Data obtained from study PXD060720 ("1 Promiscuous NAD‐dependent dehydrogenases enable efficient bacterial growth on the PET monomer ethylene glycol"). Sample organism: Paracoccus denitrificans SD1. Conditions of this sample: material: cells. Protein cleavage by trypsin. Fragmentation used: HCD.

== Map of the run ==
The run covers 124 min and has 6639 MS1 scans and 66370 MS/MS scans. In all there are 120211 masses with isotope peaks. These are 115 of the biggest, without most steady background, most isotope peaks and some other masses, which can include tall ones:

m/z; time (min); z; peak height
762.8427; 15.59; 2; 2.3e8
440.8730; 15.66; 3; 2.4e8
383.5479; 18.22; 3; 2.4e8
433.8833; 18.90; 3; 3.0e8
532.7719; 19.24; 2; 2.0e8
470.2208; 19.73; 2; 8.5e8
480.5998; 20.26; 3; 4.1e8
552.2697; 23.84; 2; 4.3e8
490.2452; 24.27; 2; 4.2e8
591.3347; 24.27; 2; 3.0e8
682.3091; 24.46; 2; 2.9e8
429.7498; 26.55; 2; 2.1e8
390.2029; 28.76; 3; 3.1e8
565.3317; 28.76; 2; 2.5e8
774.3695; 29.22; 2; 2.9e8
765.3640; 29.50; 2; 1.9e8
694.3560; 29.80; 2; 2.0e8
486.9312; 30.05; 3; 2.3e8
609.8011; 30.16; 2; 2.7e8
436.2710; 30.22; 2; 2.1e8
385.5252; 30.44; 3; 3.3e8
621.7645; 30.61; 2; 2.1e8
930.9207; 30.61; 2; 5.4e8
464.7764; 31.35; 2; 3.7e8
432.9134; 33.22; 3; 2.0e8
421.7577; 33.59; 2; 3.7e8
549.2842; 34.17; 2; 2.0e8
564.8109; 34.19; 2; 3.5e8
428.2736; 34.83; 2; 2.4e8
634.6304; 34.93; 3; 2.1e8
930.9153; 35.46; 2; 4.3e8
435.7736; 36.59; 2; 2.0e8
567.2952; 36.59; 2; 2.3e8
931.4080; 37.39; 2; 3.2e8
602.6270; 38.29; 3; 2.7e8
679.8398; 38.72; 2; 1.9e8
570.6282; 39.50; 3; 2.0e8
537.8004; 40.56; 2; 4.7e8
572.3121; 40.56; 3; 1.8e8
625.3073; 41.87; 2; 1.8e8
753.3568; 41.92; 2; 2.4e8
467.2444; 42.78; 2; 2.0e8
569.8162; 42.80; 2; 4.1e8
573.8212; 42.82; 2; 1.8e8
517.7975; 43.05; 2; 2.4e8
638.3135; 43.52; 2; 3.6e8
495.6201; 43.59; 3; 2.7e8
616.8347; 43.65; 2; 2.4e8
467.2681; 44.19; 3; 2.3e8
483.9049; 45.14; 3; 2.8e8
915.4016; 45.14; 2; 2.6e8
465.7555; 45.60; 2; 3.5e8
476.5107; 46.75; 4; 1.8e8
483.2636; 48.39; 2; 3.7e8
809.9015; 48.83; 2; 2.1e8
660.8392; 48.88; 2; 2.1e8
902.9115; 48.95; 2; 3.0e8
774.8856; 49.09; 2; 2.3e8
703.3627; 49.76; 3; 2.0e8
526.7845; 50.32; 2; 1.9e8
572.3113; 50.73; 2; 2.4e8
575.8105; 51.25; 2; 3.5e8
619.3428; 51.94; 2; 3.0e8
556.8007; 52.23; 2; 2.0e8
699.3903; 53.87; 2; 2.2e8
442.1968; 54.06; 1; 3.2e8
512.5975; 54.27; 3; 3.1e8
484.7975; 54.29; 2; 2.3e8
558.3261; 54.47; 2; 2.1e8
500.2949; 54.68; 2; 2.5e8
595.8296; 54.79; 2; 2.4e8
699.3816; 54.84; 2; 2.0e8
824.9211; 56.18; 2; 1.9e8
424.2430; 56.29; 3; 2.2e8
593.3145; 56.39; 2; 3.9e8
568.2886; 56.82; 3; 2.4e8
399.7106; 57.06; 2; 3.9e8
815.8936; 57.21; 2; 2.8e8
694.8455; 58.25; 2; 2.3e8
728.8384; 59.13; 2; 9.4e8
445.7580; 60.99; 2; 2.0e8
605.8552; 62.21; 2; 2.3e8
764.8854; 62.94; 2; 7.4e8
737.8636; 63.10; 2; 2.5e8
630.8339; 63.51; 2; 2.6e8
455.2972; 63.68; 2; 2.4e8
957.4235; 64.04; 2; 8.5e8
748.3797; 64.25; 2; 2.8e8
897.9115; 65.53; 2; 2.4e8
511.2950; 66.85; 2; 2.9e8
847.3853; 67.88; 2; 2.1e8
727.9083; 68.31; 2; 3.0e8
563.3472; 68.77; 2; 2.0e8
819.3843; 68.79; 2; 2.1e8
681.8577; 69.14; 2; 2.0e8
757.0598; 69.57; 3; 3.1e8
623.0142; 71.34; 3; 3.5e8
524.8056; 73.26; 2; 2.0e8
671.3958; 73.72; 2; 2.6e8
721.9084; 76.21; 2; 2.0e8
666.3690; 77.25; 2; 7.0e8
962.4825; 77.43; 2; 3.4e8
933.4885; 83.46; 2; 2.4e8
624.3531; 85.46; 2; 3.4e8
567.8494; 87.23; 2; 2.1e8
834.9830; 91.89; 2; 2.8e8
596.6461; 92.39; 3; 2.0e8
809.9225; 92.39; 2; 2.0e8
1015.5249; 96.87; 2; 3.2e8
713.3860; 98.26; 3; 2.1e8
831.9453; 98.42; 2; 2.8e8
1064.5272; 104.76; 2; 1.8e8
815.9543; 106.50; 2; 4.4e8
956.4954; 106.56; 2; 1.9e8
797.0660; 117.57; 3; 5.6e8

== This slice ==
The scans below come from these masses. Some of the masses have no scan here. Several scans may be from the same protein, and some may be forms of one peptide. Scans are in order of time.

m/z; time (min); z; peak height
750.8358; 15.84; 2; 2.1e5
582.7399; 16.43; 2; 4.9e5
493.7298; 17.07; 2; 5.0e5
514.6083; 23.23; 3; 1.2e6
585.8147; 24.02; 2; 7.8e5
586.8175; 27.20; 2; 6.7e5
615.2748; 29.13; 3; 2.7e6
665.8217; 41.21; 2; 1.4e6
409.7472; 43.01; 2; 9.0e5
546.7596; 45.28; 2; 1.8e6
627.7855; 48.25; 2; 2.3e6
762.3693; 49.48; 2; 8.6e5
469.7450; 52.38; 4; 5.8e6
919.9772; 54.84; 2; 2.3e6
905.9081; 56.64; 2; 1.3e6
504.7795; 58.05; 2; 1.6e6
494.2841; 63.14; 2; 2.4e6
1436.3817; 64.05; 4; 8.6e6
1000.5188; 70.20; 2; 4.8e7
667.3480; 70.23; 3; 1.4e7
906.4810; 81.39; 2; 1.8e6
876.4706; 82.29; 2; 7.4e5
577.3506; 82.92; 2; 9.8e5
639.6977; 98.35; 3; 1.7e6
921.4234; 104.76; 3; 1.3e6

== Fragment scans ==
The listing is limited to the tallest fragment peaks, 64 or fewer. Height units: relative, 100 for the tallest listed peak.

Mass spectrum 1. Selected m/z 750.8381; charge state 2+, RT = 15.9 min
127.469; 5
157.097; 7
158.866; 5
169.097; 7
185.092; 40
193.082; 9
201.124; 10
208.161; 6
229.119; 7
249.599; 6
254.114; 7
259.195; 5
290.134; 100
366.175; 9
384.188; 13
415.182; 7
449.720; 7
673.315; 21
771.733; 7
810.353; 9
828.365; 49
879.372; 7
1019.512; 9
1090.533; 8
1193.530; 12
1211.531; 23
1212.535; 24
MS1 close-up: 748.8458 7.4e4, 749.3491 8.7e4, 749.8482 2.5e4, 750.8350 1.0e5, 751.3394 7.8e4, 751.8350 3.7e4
Matched peaks: 193.082: y2 +SS, 290.134: y3 +P, 673.315: y7, 828.365: b8, 810.353: b8-H2O, 1193.530: b12-H2O, 157.097: internal PS-CO, 169.097: internal AP, 185.092: internal PS, 384.188: internal PASQ
Suggested sequence: HFGGEQTAPASQPSS
Certainty: 60%
Runners-up: something else - 40%
Source protein: DUF2244 domain-containing protein (Pden_3318, A1B7A0), if the peptide is right

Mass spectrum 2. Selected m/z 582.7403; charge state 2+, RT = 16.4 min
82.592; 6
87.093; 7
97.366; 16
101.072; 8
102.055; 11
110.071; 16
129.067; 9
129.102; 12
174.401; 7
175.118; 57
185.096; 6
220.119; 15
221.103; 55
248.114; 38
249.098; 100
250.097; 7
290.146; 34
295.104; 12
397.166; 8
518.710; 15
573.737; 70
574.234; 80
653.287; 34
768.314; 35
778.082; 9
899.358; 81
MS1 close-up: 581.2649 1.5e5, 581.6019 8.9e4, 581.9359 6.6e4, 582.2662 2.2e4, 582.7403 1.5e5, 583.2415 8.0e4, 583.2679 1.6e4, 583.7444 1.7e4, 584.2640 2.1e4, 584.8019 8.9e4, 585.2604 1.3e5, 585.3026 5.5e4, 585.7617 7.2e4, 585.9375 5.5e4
Matched peaks: no ion series assigned
Suggested sequence: not identified

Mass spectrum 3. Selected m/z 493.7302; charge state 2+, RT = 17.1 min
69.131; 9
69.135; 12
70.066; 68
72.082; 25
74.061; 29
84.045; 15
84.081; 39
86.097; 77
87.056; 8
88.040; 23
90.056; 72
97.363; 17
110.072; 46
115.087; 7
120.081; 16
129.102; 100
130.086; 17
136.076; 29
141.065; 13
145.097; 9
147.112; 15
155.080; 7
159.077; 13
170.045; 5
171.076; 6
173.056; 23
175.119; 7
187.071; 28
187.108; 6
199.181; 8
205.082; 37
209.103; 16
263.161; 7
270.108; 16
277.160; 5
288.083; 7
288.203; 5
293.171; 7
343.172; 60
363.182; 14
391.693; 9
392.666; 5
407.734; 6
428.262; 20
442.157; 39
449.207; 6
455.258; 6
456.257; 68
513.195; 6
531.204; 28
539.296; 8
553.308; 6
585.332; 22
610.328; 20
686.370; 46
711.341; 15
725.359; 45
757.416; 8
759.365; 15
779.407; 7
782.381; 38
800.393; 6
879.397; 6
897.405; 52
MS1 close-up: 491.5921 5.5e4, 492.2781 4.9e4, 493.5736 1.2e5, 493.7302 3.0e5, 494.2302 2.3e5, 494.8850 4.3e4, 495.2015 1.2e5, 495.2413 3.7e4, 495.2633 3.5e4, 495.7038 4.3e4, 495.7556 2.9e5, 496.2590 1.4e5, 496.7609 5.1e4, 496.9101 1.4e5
Matched peaks: 90.056: y1 +A, 205.082: y2 +D, 531.204: y6, 800.393: y8 +RL, 187.071: b2 +AD, 343.172: b3 +R, 456.257: b4 +L, 553.308: b5 +P, 277.160: b5^2, 610.328: b6 +G, 725.359: b7 +D, 363.182: b7^2, 782.381: b8 +G, 391.693: b8^2, 897.405: b9 +D, 449.207: b9^2, 513.195: y6-H2O, 879.397: b9-H2O, 159.077: a2, 428.262: a4, 155.080: internal PG, 173.056: internal GD, 270.108: internal PGD, 288.083: internal DGD, 442.157: internal PGDGD, 70.066: immonium P, 86.097: immonium L/I, 88.040: immonium D
Suggested sequence: ADRLPGDGDA
Certainty: 99%
Source protein: Multisubunit potassium/proton antiporter, PhaC subunit (Pden_0698, A1AZW6)

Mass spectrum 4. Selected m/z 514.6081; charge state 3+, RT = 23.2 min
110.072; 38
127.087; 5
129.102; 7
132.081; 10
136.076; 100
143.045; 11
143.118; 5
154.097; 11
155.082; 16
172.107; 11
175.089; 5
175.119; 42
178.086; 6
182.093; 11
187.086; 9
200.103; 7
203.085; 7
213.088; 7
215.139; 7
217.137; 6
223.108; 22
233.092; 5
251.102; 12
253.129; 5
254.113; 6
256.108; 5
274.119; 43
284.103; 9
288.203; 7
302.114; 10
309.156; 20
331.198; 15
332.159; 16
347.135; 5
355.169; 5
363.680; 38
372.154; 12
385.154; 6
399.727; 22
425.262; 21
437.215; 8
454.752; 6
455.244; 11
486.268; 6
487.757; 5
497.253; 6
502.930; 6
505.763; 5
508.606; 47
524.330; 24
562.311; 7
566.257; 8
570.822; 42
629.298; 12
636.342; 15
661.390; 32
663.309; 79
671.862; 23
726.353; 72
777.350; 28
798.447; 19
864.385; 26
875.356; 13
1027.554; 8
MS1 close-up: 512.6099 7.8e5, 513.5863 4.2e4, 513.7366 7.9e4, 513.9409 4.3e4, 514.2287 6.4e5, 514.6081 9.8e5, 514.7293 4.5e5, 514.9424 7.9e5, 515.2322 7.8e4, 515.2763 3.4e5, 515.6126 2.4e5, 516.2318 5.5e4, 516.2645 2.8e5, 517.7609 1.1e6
Matched peaks: 175.119: y1 +R, 288.203: y2 +L, 425.262: y3 +H, 524.330: y4 +V, 661.390: y5 +H, 331.198: y5^2, 798.447: y6 +H, 399.727: y6^2, 1027.554: y8 +TQ, 570.822: y9^2 +I, 636.342: y10^2 +M, 671.862: y11^2 +A, 200.103: b2 +QA, 455.244: y7-NH3^2, 505.763: y8-NH3^2, 562.311: y9-NH3^2, 182.093: b2-H2O, 253.129: b3-H2O, 254.113: b3-NH3, 385.154: b4-NH3, 497.253: b5-H2O, 726.353: b7-H2O, 172.107: a2, 508.606: prec-H2O^3, 175.089: internal AM-CO, 203.085: internal AM, 215.139: internal IT, 110.072: immonium H
Suggested sequence: QAAMITQHHVHLR
Certainty: 99%
Source protein: Major facilitator superfamily MFS_1 (Pden_4006, A1B978)
Further peaks fit a co-eluting peptide: YSNPEFDR (2+), giving 251.102: b2, 437.215: y3, 566.257: y4, 663.309: y5, 777.350: y6, 864.385: y7

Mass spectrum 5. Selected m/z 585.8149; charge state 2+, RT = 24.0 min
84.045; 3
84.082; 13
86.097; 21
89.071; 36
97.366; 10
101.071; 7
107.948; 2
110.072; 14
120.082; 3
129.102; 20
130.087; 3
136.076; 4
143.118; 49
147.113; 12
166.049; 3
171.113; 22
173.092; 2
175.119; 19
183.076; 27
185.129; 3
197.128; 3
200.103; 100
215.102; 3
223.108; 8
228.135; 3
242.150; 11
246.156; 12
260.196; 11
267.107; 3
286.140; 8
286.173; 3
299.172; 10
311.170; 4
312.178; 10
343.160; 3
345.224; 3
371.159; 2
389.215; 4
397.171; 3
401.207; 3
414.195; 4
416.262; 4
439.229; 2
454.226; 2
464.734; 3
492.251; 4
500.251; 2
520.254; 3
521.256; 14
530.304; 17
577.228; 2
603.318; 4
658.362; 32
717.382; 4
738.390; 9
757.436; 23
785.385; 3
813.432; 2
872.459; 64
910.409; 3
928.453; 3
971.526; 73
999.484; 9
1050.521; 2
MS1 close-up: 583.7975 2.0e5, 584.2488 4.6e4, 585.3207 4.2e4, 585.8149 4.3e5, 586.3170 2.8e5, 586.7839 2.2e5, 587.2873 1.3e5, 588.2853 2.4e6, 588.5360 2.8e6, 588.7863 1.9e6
Matched peaks: 175.119: y1 +R, 246.156: y2 +A, 345.224: y3 +V, 416.262: y4 +A, 530.304: y5 +N, 658.362: y6 +Q, 757.436: y7 +V, 872.459: y8 +D, 971.526: y9 +V, 200.103: b2 +AQ, 299.172: b3 +V, 414.195: b4 +D, 183.076: b2-NH3, 397.171: b4-NH3, 143.118: internal AV-CO, 171.113: internal AV, 215.102: internal VD, 228.135: internal QV, 242.150: internal AVA, 343.160: internal QVD, 84.045: immonium Q-NH3, 101.071: immonium Q
Suggested sequence: AQVDVQNAVAR
Certainty: 99%
Source protein: Efflux pump membrane transporter (Pden_2942, A1B682)

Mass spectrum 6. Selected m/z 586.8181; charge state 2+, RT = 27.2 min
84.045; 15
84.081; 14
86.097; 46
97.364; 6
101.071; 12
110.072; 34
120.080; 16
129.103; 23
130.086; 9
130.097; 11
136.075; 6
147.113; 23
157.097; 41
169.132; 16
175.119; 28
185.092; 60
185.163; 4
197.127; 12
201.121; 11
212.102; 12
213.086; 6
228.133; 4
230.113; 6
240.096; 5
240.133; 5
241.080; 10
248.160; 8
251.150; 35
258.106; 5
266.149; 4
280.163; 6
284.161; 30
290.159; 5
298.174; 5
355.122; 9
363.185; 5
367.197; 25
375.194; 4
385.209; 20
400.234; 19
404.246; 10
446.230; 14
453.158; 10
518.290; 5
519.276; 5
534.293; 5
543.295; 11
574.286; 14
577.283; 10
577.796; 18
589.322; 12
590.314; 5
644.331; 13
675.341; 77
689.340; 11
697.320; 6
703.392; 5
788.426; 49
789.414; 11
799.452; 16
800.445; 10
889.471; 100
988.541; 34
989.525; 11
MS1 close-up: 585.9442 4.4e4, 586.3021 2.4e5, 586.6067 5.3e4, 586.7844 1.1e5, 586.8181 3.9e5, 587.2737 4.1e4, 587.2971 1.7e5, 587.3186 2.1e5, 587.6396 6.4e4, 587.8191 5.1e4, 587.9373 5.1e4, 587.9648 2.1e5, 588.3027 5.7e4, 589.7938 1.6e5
Matched peaks: 175.119: y1 +R, 375.194: y3 +AE, 446.230: y4 +A, 574.286: y5 +Q, 675.341: y6 +T, 788.426: y7 +I, 889.471: y8 +T, 988.541: y9 +V, 543.295: y10^2 +P, 185.092: b2 +SP, 284.161: b3 +V, 385.209: b4 +T, 534.293: y10-H2O^2, 266.149: b3-H2O, 367.197: b4-H2O, 157.097: a2, 169.132: internal PV-CO, 197.127: internal PV, 201.121: internal VT, 212.102: internal TQ-H2O, 230.113: internal TQ, 280.163: internal PVT-H2O, 298.174: internal PVT, 84.045: immonium E-H2O, 86.097: immonium L/I, 101.071: immonium Q
Suggested sequence: SPVTITQAAER
Certainty: 99%
Source protein: Iron-sulfur cluster assembly accessory protein (Pden_4304, A1BA24)

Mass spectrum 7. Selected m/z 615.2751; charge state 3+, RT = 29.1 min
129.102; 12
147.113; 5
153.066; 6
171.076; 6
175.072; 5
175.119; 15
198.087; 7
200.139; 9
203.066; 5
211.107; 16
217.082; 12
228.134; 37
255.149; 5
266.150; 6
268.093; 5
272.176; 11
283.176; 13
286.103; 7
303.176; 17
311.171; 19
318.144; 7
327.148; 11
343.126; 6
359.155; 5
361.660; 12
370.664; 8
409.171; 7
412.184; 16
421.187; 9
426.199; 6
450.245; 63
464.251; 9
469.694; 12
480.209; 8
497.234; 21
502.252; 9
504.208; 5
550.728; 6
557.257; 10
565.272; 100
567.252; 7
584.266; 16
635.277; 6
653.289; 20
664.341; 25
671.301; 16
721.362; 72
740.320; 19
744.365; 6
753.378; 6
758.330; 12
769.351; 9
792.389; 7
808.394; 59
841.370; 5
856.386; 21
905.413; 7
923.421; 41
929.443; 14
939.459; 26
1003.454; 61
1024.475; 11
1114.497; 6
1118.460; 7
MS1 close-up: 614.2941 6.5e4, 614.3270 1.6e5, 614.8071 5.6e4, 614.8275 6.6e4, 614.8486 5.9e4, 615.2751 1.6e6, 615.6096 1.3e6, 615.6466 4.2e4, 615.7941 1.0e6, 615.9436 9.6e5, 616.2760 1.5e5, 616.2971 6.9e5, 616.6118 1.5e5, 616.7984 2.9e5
Matched peaks: no ion series assigned
Suggested sequence: unknown

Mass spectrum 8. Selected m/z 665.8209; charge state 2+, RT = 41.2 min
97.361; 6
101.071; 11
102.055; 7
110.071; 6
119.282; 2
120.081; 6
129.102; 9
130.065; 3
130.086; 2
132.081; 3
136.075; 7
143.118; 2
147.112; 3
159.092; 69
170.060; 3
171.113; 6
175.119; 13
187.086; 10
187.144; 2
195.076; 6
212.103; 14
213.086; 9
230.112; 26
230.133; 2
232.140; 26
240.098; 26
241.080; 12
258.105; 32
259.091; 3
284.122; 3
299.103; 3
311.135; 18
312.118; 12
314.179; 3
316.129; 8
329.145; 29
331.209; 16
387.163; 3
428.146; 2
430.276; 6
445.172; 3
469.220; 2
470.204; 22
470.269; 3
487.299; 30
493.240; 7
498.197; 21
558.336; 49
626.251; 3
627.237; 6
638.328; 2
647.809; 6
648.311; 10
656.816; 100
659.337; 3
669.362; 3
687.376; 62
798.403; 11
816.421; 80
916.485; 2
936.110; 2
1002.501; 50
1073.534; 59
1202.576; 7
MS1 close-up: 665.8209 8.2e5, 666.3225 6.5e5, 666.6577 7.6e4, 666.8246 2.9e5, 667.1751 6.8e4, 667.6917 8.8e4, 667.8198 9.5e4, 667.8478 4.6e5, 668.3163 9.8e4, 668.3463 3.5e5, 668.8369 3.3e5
Matched peaks: 175.119: y1 +R, 232.140: y2 +G, 331.209: y3 +V, 430.276: y4 +V, 487.299: y5 +G, 558.336: y6 +A, 687.376: y7 +E, 816.421: y8 +E, 1002.501: y9 +W, 1073.534: y10 +A, 1202.576: y11 +E, 258.105: b2 +QE, 329.145: b3 +A, 314.179: y3-NH3, 470.269: y5-NH3, 669.362: y7-H2O, 798.403: y8-H2O, 493.240: y9-NH3^2, 240.098: b2-H2O, 241.080: b2-NH3, 311.135: b3-H2O, 312.118: b3-NH3, 498.197: b4-NH3, 626.251: b5-H2O, 627.237: b5-NH3, 101.071: a1, 230.112: a2, 656.816: prec-H2O^2, 259.091: internal EE, 316.129: internal WE, 387.163: internal EAW, 445.172: internal WEE, 102.055: immonium E, 159.092: immonium W
Suggested sequence: QEAWEEAGVVGR
Certainty: 99%
Source protein: NUDIX hydrolase (Pden_0635, A1AZQ3)

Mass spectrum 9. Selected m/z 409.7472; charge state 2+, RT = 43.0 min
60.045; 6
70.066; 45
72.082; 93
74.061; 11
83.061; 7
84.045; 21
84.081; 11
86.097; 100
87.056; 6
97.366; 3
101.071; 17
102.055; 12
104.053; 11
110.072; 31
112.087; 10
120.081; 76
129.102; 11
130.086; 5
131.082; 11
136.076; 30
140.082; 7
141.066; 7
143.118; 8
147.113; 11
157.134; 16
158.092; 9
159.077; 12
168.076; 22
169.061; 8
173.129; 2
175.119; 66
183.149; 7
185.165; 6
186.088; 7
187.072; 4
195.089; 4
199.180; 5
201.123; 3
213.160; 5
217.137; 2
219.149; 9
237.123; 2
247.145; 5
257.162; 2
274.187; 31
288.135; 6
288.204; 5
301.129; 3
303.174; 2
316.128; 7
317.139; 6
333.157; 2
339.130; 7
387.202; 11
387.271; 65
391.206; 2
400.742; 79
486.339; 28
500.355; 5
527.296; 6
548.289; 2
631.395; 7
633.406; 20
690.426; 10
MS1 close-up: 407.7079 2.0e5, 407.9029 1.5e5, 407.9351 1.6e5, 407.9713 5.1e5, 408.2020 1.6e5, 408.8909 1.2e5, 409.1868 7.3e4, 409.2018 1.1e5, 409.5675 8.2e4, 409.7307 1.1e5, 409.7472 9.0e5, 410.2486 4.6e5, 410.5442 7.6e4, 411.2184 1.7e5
Matched peaks: 175.119: y1 +R, 274.187: y2 +V, 387.271: y3 +I, 486.339: y4 +V, 633.406: y5 +F, 690.426: y6 +G, 186.088: b2 +QG, 333.157: b3 +F, 257.162: y2-NH3, 168.076: b2-H2O, 169.061: b2-NH3, 316.128: b3-NH3, 527.296: b5-H2O, 101.071: a1, 158.092: a2, 400.742: prec-H2O^2, 185.165: internal VI-CO, 213.160: internal VI, 219.149: internal FV-CO, 247.145: internal FV, 72.082: immonium V, 84.045: immonium Q-NH3, 86.097: immonium L/I, 112.087: immonium R-NH3, 120.081: immonium F
Suggested sequence: QGFVIVR
Certainty: 99%
Source protein: Lyso-ornithine lipid acyltransferase (Pden_4507, A1BAM7)

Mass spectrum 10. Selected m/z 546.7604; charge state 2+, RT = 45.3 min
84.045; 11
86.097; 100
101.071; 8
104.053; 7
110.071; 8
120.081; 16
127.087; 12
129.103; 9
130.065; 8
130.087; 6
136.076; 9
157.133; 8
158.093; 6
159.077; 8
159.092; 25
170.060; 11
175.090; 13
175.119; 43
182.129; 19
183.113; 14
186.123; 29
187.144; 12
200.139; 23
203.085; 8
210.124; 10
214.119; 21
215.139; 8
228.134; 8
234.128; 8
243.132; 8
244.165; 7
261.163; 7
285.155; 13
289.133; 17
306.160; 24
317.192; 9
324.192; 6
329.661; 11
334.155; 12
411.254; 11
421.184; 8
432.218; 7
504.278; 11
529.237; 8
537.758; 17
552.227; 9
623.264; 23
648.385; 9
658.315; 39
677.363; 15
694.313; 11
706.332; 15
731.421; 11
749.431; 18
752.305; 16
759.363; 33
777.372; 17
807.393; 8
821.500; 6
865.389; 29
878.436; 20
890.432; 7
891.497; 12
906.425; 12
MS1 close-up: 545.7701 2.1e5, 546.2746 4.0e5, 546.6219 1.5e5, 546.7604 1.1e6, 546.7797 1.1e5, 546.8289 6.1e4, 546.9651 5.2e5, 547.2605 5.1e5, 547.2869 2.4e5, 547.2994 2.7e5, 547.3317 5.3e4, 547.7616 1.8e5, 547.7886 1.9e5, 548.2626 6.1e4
Matched peaks: 175.119: y1 +R, 317.192: y3 +AA, 432.218: y4 +D, 658.315: y6 +PE, 329.661: y6^2, 759.363: y7 +T, 906.425: y8 +F, 334.155: b2 +WF, 158.093: y1-NH3, 306.160: a2, 537.758: prec-H2O^2, 84.045: immonium E-H2O, 120.081: immonium F, 159.092: immonium W
Suggested sequence: WFTPEDAAR
Certainty: 95%
Source protein: NUDIX hydrolase (Pden_0635, A1AZQ3)

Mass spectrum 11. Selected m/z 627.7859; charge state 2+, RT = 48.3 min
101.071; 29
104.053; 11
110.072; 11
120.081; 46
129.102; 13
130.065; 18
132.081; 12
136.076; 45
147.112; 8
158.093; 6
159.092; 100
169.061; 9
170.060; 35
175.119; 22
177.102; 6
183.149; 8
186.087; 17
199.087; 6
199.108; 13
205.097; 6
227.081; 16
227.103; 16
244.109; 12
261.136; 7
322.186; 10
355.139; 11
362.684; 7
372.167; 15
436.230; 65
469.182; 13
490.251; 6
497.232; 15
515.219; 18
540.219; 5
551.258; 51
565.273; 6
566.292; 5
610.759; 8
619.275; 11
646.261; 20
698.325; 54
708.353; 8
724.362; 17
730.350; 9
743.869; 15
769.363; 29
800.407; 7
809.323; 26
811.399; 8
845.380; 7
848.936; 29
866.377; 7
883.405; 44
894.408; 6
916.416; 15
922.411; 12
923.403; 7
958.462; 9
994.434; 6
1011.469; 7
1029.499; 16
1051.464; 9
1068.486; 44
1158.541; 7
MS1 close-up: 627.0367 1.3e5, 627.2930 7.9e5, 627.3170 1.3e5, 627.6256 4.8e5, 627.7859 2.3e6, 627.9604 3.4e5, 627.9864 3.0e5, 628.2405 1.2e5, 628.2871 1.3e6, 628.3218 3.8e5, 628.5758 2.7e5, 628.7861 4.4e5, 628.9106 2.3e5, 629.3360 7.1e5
Matched peaks: no ion series assigned
Suggested sequence: none found
Several fragments fit a peptide of similar m/z: RNEDMYLFSPHDVEK (3+), giving 147.112: y1, 490.251: y4, 515.219: b4, 646.261: b5, 724.362: y6, 809.323: b6, 811.399: y7, 922.411: b7, 958.462: y8

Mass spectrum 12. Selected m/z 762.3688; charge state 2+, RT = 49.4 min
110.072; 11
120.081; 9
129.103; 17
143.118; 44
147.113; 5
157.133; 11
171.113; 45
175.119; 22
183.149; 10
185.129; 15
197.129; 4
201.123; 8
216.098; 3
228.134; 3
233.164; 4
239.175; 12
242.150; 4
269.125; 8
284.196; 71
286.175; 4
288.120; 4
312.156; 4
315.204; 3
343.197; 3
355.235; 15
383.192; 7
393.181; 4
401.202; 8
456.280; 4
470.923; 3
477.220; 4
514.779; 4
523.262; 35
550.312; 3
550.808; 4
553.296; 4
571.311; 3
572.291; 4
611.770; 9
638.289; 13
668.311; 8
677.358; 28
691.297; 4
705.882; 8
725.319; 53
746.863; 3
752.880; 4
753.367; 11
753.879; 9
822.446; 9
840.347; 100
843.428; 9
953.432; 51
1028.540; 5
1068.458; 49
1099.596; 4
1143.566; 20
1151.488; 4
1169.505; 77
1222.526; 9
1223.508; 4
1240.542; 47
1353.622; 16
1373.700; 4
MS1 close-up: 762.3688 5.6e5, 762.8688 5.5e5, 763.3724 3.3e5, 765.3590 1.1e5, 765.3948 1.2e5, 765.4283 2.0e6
Matched peaks: no ion series assigned
Suggested sequence: unidentified

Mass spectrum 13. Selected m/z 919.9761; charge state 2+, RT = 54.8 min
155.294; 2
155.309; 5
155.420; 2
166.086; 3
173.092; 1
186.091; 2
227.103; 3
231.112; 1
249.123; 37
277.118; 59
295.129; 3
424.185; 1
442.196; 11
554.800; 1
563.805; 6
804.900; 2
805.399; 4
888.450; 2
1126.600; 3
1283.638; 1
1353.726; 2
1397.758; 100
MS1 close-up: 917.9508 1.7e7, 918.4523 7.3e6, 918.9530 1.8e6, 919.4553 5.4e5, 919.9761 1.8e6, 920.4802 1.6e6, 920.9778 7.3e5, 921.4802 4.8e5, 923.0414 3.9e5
Matched peaks: no ion series assigned
Suggested sequence: unassigned

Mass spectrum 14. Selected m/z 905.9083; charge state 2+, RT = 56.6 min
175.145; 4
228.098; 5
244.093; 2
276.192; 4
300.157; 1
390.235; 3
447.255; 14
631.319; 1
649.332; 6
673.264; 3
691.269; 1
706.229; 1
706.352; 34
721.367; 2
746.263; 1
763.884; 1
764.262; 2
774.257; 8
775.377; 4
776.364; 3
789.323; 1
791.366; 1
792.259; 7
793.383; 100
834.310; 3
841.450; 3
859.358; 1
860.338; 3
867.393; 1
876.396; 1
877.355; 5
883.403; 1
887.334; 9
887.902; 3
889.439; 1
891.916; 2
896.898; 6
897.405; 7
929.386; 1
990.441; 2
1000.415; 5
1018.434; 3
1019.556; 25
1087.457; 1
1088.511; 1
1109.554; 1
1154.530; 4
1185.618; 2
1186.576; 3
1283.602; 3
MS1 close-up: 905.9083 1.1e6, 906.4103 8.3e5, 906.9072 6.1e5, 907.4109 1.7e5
Matched peaks: no ion series assigned
Suggested sequence: unknown

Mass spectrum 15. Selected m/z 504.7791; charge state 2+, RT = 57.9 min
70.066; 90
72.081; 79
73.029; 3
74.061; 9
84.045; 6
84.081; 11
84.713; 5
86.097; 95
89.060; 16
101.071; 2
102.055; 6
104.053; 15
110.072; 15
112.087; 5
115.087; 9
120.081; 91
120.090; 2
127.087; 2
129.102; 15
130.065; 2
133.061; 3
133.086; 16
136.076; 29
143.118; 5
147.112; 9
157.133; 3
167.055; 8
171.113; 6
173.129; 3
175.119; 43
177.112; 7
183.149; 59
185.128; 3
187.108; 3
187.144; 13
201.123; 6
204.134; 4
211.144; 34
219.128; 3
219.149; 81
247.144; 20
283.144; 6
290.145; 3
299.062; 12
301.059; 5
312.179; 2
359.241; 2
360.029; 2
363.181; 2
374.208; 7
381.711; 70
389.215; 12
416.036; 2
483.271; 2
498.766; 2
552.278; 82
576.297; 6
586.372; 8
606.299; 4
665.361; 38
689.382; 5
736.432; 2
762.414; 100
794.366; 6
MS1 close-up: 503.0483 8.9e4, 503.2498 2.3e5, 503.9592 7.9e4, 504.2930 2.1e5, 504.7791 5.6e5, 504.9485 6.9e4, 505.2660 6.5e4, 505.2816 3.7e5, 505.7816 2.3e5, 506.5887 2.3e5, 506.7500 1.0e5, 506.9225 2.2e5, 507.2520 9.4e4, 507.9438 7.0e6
Matched peaks: 175.119: y1 +R, 290.145: y2 +D, 389.215: y3 +V, 552.278: y4 +Y, 665.361: y5 +L, 762.414: y6 +P, 381.711: y6^2, 247.144: b2 +VF, 219.149: a2, 183.149: internal PL-CO, 211.144: internal PL, 374.208: internal PLY, 70.066: immonium P, 72.081: immonium V, 86.097: immonium L/I, 112.087: immonium R-NH3, 120.081: immonium F, 136.076: immonium Y
Suggested sequence: VFPLYVDR
Certainty: 99%
Source protein: NUDIX hydrolase (Pden_0635, A1AZQ3)

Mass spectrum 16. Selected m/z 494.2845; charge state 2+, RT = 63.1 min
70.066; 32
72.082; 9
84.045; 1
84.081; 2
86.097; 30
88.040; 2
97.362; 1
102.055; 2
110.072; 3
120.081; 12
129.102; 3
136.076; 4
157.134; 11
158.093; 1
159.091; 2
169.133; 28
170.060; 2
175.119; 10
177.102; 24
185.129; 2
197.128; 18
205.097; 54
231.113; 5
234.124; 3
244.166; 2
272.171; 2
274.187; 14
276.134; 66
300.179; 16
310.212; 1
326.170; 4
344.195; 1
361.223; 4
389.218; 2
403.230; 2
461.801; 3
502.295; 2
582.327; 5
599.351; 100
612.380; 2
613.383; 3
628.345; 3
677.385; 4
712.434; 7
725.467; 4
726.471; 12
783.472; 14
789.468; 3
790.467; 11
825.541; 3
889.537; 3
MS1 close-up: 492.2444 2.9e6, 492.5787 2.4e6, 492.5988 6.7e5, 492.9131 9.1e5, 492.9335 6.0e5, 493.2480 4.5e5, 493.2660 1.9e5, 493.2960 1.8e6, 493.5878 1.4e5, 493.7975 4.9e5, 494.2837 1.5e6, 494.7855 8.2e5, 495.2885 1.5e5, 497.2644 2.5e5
Matched peaks: 175.119: y1 +R, 274.187: y2 +V, 403.230: y3 +E, 502.295: y4 +V, 599.351: y5 +P, 300.179: y5^2, 712.434: y6 +I, 783.472: y7 +A, 205.097: b2 +GF, 276.134: b3 +A, 389.218: b4 +I, 158.093: y1-NH3, 582.327: y5-NH3, 177.102: a2, 361.223: a4, 157.134: internal AI-CO, 169.133: internal PV-CO, 185.129: internal AI, 197.128: internal PV, 310.212: internal IPV, 326.170: internal PVE, 70.066: immonium P, 72.082: immonium V, 84.045: immonium E-H2O, 86.097: immonium L/I, 102.055: immonium E, 120.081: immonium F
Suggested sequence: GFAIPVEVR
Certainty: 99%
Source protein: NUDIX hydrolase (Pden_0635, A1AZQ3)

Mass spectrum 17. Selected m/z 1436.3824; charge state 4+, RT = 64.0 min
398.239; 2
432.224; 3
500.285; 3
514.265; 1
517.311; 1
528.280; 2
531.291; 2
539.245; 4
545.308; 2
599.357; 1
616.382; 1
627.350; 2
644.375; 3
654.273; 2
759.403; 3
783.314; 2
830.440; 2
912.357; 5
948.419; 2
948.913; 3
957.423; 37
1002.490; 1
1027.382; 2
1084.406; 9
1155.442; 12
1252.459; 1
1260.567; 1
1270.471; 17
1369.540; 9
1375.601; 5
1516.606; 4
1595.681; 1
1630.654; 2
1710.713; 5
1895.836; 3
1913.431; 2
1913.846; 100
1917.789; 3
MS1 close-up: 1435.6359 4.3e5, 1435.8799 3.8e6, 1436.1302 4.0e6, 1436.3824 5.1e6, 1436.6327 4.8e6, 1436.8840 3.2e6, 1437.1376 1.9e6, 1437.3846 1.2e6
Matched peaks: no ion series assigned
Suggested sequence: not identified

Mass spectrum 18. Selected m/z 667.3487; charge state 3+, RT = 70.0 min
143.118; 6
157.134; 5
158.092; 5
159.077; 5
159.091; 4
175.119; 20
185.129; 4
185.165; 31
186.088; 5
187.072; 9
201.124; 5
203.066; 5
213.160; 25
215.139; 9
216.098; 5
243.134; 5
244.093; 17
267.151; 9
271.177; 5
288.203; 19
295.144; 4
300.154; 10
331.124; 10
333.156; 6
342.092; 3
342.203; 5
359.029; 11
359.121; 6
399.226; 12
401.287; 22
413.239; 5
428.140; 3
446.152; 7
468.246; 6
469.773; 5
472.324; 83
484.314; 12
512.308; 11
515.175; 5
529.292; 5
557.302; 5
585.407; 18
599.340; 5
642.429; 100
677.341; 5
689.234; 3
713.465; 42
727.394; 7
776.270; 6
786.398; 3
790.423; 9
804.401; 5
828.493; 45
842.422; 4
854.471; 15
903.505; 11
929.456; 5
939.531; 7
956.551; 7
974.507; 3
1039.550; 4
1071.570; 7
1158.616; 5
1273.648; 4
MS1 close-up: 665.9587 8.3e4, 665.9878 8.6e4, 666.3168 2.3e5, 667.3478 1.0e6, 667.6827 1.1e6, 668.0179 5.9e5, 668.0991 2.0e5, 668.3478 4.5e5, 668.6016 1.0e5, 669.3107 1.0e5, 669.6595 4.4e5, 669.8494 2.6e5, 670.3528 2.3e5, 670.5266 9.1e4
Matched peaks: 175.119: y1 +R, 288.203: y2 +I, 401.287: y3 +I, 472.324: y4 +A, 585.407: y5 +I, 642.429: y6 +G, 713.465: y7 +A, 828.493: y8 +D, 956.551: y9 +Q, 1071.570: y10 +D, 1158.616: y11 +S, 213.160: b2 +VL, 342.203: b3 +E, 399.226: b4 +G, 512.308: b5 +L, 599.340: b6 +S, 727.394: b8 +GA, 158.092: y1-NH3, 271.177: y2-NH3, 939.531: y9-NH3, 469.773: y9-H2O^2, 185.165: a2, 484.314: a5, 157.134: internal IA-CO, 159.077: internal EG-CO, 185.129: internal IA, 186.088: internal AN, 187.072: internal EG, 201.124: internal LS, 203.066: internal SD, 215.139: internal LE-CO, 216.098: internal SGA, 243.134: internal LE, 244.093: internal DQ, 300.154: internal LEG, 331.124: internal SDQ, 359.121: internal DQD, 413.239: internal LEGL, 446.152: internal SDQD
Suggested sequence: VLEGLSGANSDQDAGIAIIR selected as M+1
Certainty: 90%
Source protein: Chaperonin GroEL (groEL1, A1B877)

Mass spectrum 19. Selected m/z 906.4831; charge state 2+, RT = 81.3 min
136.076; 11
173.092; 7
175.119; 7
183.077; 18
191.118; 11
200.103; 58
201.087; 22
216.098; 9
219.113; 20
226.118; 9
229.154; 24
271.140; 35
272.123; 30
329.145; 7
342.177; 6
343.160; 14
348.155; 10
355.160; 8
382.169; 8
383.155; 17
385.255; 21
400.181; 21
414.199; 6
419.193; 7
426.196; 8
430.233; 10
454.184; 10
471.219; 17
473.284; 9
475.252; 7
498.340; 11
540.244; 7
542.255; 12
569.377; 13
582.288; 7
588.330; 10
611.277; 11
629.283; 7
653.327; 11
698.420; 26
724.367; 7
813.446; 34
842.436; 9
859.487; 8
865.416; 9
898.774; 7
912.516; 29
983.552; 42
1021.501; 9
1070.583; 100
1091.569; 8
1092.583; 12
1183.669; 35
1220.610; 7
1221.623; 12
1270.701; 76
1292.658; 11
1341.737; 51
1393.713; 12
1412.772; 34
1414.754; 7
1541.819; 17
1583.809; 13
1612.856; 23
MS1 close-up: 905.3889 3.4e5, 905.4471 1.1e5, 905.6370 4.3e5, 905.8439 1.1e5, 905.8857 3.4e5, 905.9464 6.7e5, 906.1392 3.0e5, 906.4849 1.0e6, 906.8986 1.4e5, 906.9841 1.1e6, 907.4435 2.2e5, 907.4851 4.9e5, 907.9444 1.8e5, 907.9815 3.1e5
Matched peaks: no ion series assigned
Suggested sequence: none found

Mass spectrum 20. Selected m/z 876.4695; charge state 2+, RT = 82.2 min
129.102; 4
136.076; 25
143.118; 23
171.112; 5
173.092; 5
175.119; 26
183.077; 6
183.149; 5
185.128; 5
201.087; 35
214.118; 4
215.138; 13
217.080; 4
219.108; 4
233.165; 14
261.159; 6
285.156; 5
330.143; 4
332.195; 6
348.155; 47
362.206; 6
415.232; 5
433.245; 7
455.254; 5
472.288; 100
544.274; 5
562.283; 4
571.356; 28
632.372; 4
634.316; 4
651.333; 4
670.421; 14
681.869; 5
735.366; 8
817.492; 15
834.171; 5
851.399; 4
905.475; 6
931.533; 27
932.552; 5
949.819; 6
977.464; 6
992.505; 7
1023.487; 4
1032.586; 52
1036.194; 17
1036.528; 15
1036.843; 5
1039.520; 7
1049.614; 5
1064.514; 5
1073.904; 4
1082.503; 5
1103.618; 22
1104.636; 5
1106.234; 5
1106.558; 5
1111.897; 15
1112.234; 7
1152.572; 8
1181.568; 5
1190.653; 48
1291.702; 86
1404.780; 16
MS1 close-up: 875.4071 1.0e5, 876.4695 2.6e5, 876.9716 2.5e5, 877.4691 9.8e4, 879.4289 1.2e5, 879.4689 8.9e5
Matched peaks: 175.119: y1 +R, 472.288: y4 +PVT, 571.356: y5 +V, 670.421: y6 +V, 817.492: y7 +F, 931.533: y8 +N, 1032.586: y9 +T, 1103.618: y10 +A, 1190.653: y11 +S, 1291.702: y12 +T, 1404.780: y13 +I, 201.087: b2 +EA, 348.155: b3 +F, 562.283: b5 +IT, 1082.503: b10, 1181.568: b11 +V, 455.254: y4-NH3, 183.077: b2-H2O, 330.143: b3-H2O, 544.274: b5-H2O, 1064.514: b10-H2O, 173.092: a2, 215.138: internal IT, 233.165: internal FI-CO, 261.159: internal FI, 332.195: internal AFI, 362.206: internal FIT, 433.245: internal AFIT
Suggested sequence: EAFITSATNFVVPVTR
Certainty: 99%
Source protein: Probable branched-chain-amino-acid aminotransferase (Pden_3425, A1B7K2)

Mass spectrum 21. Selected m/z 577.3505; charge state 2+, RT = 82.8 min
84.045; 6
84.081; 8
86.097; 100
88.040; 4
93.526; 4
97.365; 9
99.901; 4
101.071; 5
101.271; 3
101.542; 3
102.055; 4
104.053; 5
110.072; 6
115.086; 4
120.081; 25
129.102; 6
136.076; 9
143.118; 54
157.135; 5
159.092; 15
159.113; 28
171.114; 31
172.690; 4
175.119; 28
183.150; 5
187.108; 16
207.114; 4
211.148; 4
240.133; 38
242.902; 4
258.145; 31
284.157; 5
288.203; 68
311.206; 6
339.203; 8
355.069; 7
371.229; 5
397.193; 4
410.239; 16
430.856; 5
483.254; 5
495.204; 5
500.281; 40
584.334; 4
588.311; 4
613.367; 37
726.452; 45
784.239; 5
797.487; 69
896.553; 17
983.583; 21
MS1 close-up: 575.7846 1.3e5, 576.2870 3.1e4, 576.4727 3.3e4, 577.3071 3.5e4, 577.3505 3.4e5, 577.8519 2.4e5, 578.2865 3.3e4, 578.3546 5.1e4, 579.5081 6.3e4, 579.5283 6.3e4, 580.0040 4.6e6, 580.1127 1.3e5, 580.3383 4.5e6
Matched peaks: 175.119: y1 +R, 288.203: y2 +L, 500.281: y4 +PD, 613.367: y5 +L, 726.452: y6 +L, 797.487: y7 +A, 896.553: y8 +V, 983.583: y9 +S, 171.114: b2 +GI, 258.145: b3 +S, 483.254: y4-NH3, 240.133: b3-H2O, 339.203: b4-H2O, 410.239: b5-H2O, 143.118: a2, 159.113: internal SV-CO, 187.108: internal SV, 371.229: internal ISVA, 86.097: immonium L/I, 88.040: immonium D
Suggested sequence: GISVALLPDLR
Certainty: 99%
Source protein: Probable branched-chain-amino-acid aminotransferase (Pden_3425, A1B7K2)

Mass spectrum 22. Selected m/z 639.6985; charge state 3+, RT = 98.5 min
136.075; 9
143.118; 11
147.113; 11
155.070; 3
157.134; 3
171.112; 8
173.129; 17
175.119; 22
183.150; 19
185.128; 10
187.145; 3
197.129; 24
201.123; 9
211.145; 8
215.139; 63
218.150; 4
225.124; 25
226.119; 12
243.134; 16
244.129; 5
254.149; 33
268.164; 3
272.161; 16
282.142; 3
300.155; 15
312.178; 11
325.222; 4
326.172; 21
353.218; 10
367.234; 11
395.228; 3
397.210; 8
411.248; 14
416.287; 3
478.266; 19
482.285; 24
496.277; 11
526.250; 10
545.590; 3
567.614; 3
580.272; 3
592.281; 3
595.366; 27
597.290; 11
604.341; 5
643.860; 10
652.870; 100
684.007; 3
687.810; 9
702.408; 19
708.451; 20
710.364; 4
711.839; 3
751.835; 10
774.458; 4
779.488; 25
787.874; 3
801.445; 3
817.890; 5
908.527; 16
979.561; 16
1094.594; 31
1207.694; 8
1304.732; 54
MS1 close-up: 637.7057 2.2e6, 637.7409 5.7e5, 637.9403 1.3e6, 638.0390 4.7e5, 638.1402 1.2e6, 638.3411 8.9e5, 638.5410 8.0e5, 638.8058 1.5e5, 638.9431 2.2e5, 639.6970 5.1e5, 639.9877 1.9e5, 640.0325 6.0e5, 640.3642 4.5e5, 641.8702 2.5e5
Matched peaks: 175.119: y1 +R, 312.178: y2 +H, 411.248: y3 +V, 482.285: y4 +A, 595.366: y5 +L, 708.451: y6 +L, 779.488: y7 +A, 908.527: y8 +E, 979.561: y9 +A, 1094.594: y10 +D, 604.341: y11^2 +L, 1304.732: y12 +P, 652.870: y12^2, 702.408: y13^2 +V, 243.134: b2 +EL, 300.155: b3 +G, 643.860: y12-H2O^2, 225.124: b2-H2O, 282.142: b3-H2O, 395.228: b4-H2O, 496.277: b5-H2O, 215.139: a2, 272.161: a3, 143.118: internal LG-CO, 157.134: internal AL-CO, 171.112: internal LG, 173.129: internal TV-CO, 183.150: internal PL-CO, 185.128: internal AL, 197.129: internal VP, 201.123: internal TV, 211.145: internal PL, 326.172: internal PLD, 397.210: internal PLDA, 526.250: internal PLDAE, 597.290: internal PLDAEA
Suggested sequence: ELGLTVPLDAEALLAVHR
Certainty: 99%
Source protein: Probable branched-chain-amino-acid aminotransferase (Pden_3425, A1B7K2)

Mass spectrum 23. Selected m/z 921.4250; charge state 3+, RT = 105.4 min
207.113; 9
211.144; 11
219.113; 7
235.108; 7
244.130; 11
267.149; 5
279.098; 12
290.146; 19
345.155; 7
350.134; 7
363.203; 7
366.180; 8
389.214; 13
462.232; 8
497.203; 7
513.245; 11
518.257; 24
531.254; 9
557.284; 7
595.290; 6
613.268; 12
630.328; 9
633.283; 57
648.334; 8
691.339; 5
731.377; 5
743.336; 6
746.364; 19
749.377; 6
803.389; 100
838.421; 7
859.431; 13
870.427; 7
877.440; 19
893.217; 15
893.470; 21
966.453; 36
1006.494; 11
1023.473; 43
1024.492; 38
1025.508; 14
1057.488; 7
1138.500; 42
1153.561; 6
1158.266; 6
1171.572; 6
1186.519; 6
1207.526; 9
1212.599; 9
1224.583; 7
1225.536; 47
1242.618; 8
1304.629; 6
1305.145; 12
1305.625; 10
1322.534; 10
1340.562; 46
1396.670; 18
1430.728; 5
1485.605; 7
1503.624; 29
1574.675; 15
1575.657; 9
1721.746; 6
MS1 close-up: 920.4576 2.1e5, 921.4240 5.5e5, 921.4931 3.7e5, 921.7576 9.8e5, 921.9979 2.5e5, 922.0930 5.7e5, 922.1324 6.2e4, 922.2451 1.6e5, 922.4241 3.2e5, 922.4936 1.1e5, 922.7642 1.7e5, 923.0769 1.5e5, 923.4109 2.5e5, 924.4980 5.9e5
Matched peaks: no ion series assigned
Suggested sequence: unassigned

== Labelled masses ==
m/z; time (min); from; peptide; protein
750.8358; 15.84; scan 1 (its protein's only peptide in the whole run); HFGGEQTAPASQPSS (uncertain); DUF2244 domain-containing protein (A1B7A0), if the peptide is right (rests on one peptide)
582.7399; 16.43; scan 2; unknown; -
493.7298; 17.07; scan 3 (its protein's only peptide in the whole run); ADRLPGDGDA; Multisubunit potassium/proton antiporter, PhaC subunit (A1AZW6) (rests on one peptide)
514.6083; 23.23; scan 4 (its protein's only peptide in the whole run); QAAMITQHHVHLR; Major facilitator superfamily MFS_1 (A1B978) (rests on one peptide)
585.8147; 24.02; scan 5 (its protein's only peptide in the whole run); AQVDVQNAVAR; Efflux pump membrane transporter (A1B682) (rests on one peptide)
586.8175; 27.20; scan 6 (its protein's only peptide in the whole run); SPVTITQAAER; Iron-sulfur cluster assembly accessory protein (A1BA24) (rests on one peptide)
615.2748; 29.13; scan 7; unknown; -
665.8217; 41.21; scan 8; QEAWEEAGVVGR; NUDIX hydrolase (A1AZQ3)
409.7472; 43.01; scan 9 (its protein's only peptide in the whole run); QGFVIVR; Lyso-ornithine lipid acyltransferase (A1BAM7) (rests on one peptide)
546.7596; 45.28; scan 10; WFTPEDAAR; NUDIX hydrolase (A1AZQ3)
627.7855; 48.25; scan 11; unknown; -
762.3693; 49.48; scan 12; unknown; -
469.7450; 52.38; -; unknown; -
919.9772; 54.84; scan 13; unknown; -
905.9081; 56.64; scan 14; unknown; -
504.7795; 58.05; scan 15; VFPLYVDR; NUDIX hydrolase (A1AZQ3)
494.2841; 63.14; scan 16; GFAIPVEVR; NUDIX hydrolase (A1AZQ3)
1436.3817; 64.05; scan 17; unknown; -
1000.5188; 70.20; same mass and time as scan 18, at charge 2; VLEGLSGANSDQDAGIAIIR selected as M+1; groEL1
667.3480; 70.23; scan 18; VLEGLSGANSDQDAGIAIIR selected as M+1; groEL1
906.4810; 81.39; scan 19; unknown; -
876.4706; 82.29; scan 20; EAFITSATNFVVPVTR; Probable branched-chain-amino-acid aminotransferase (A1B7K2)
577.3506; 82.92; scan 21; GISVALLPDLR; Probable branched-chain-amino-acid aminotransferase (A1B7K2)
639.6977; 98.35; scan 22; ELGLTVPLDAEALLAVHR; Probable branched-chain-amino-acid aminotransferase (A1B7K2)
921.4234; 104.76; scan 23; unknown; -

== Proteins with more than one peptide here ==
- Scans 8, 10, 15 and 16: 4 peptides of NUDIX hydrolase (Pden_0635, A1AZQ3). These scans cover residues 64-75, 93-109 and 124-132 of its 156 residues.
- Scans 20, 21 and 22: 3 peptides of Probable branched-chain-amino-acid aminotransferase (Pden_3425, A1B7K2). These scans cover residues 59-76, 131-141 and 239-254 of its 285 residues.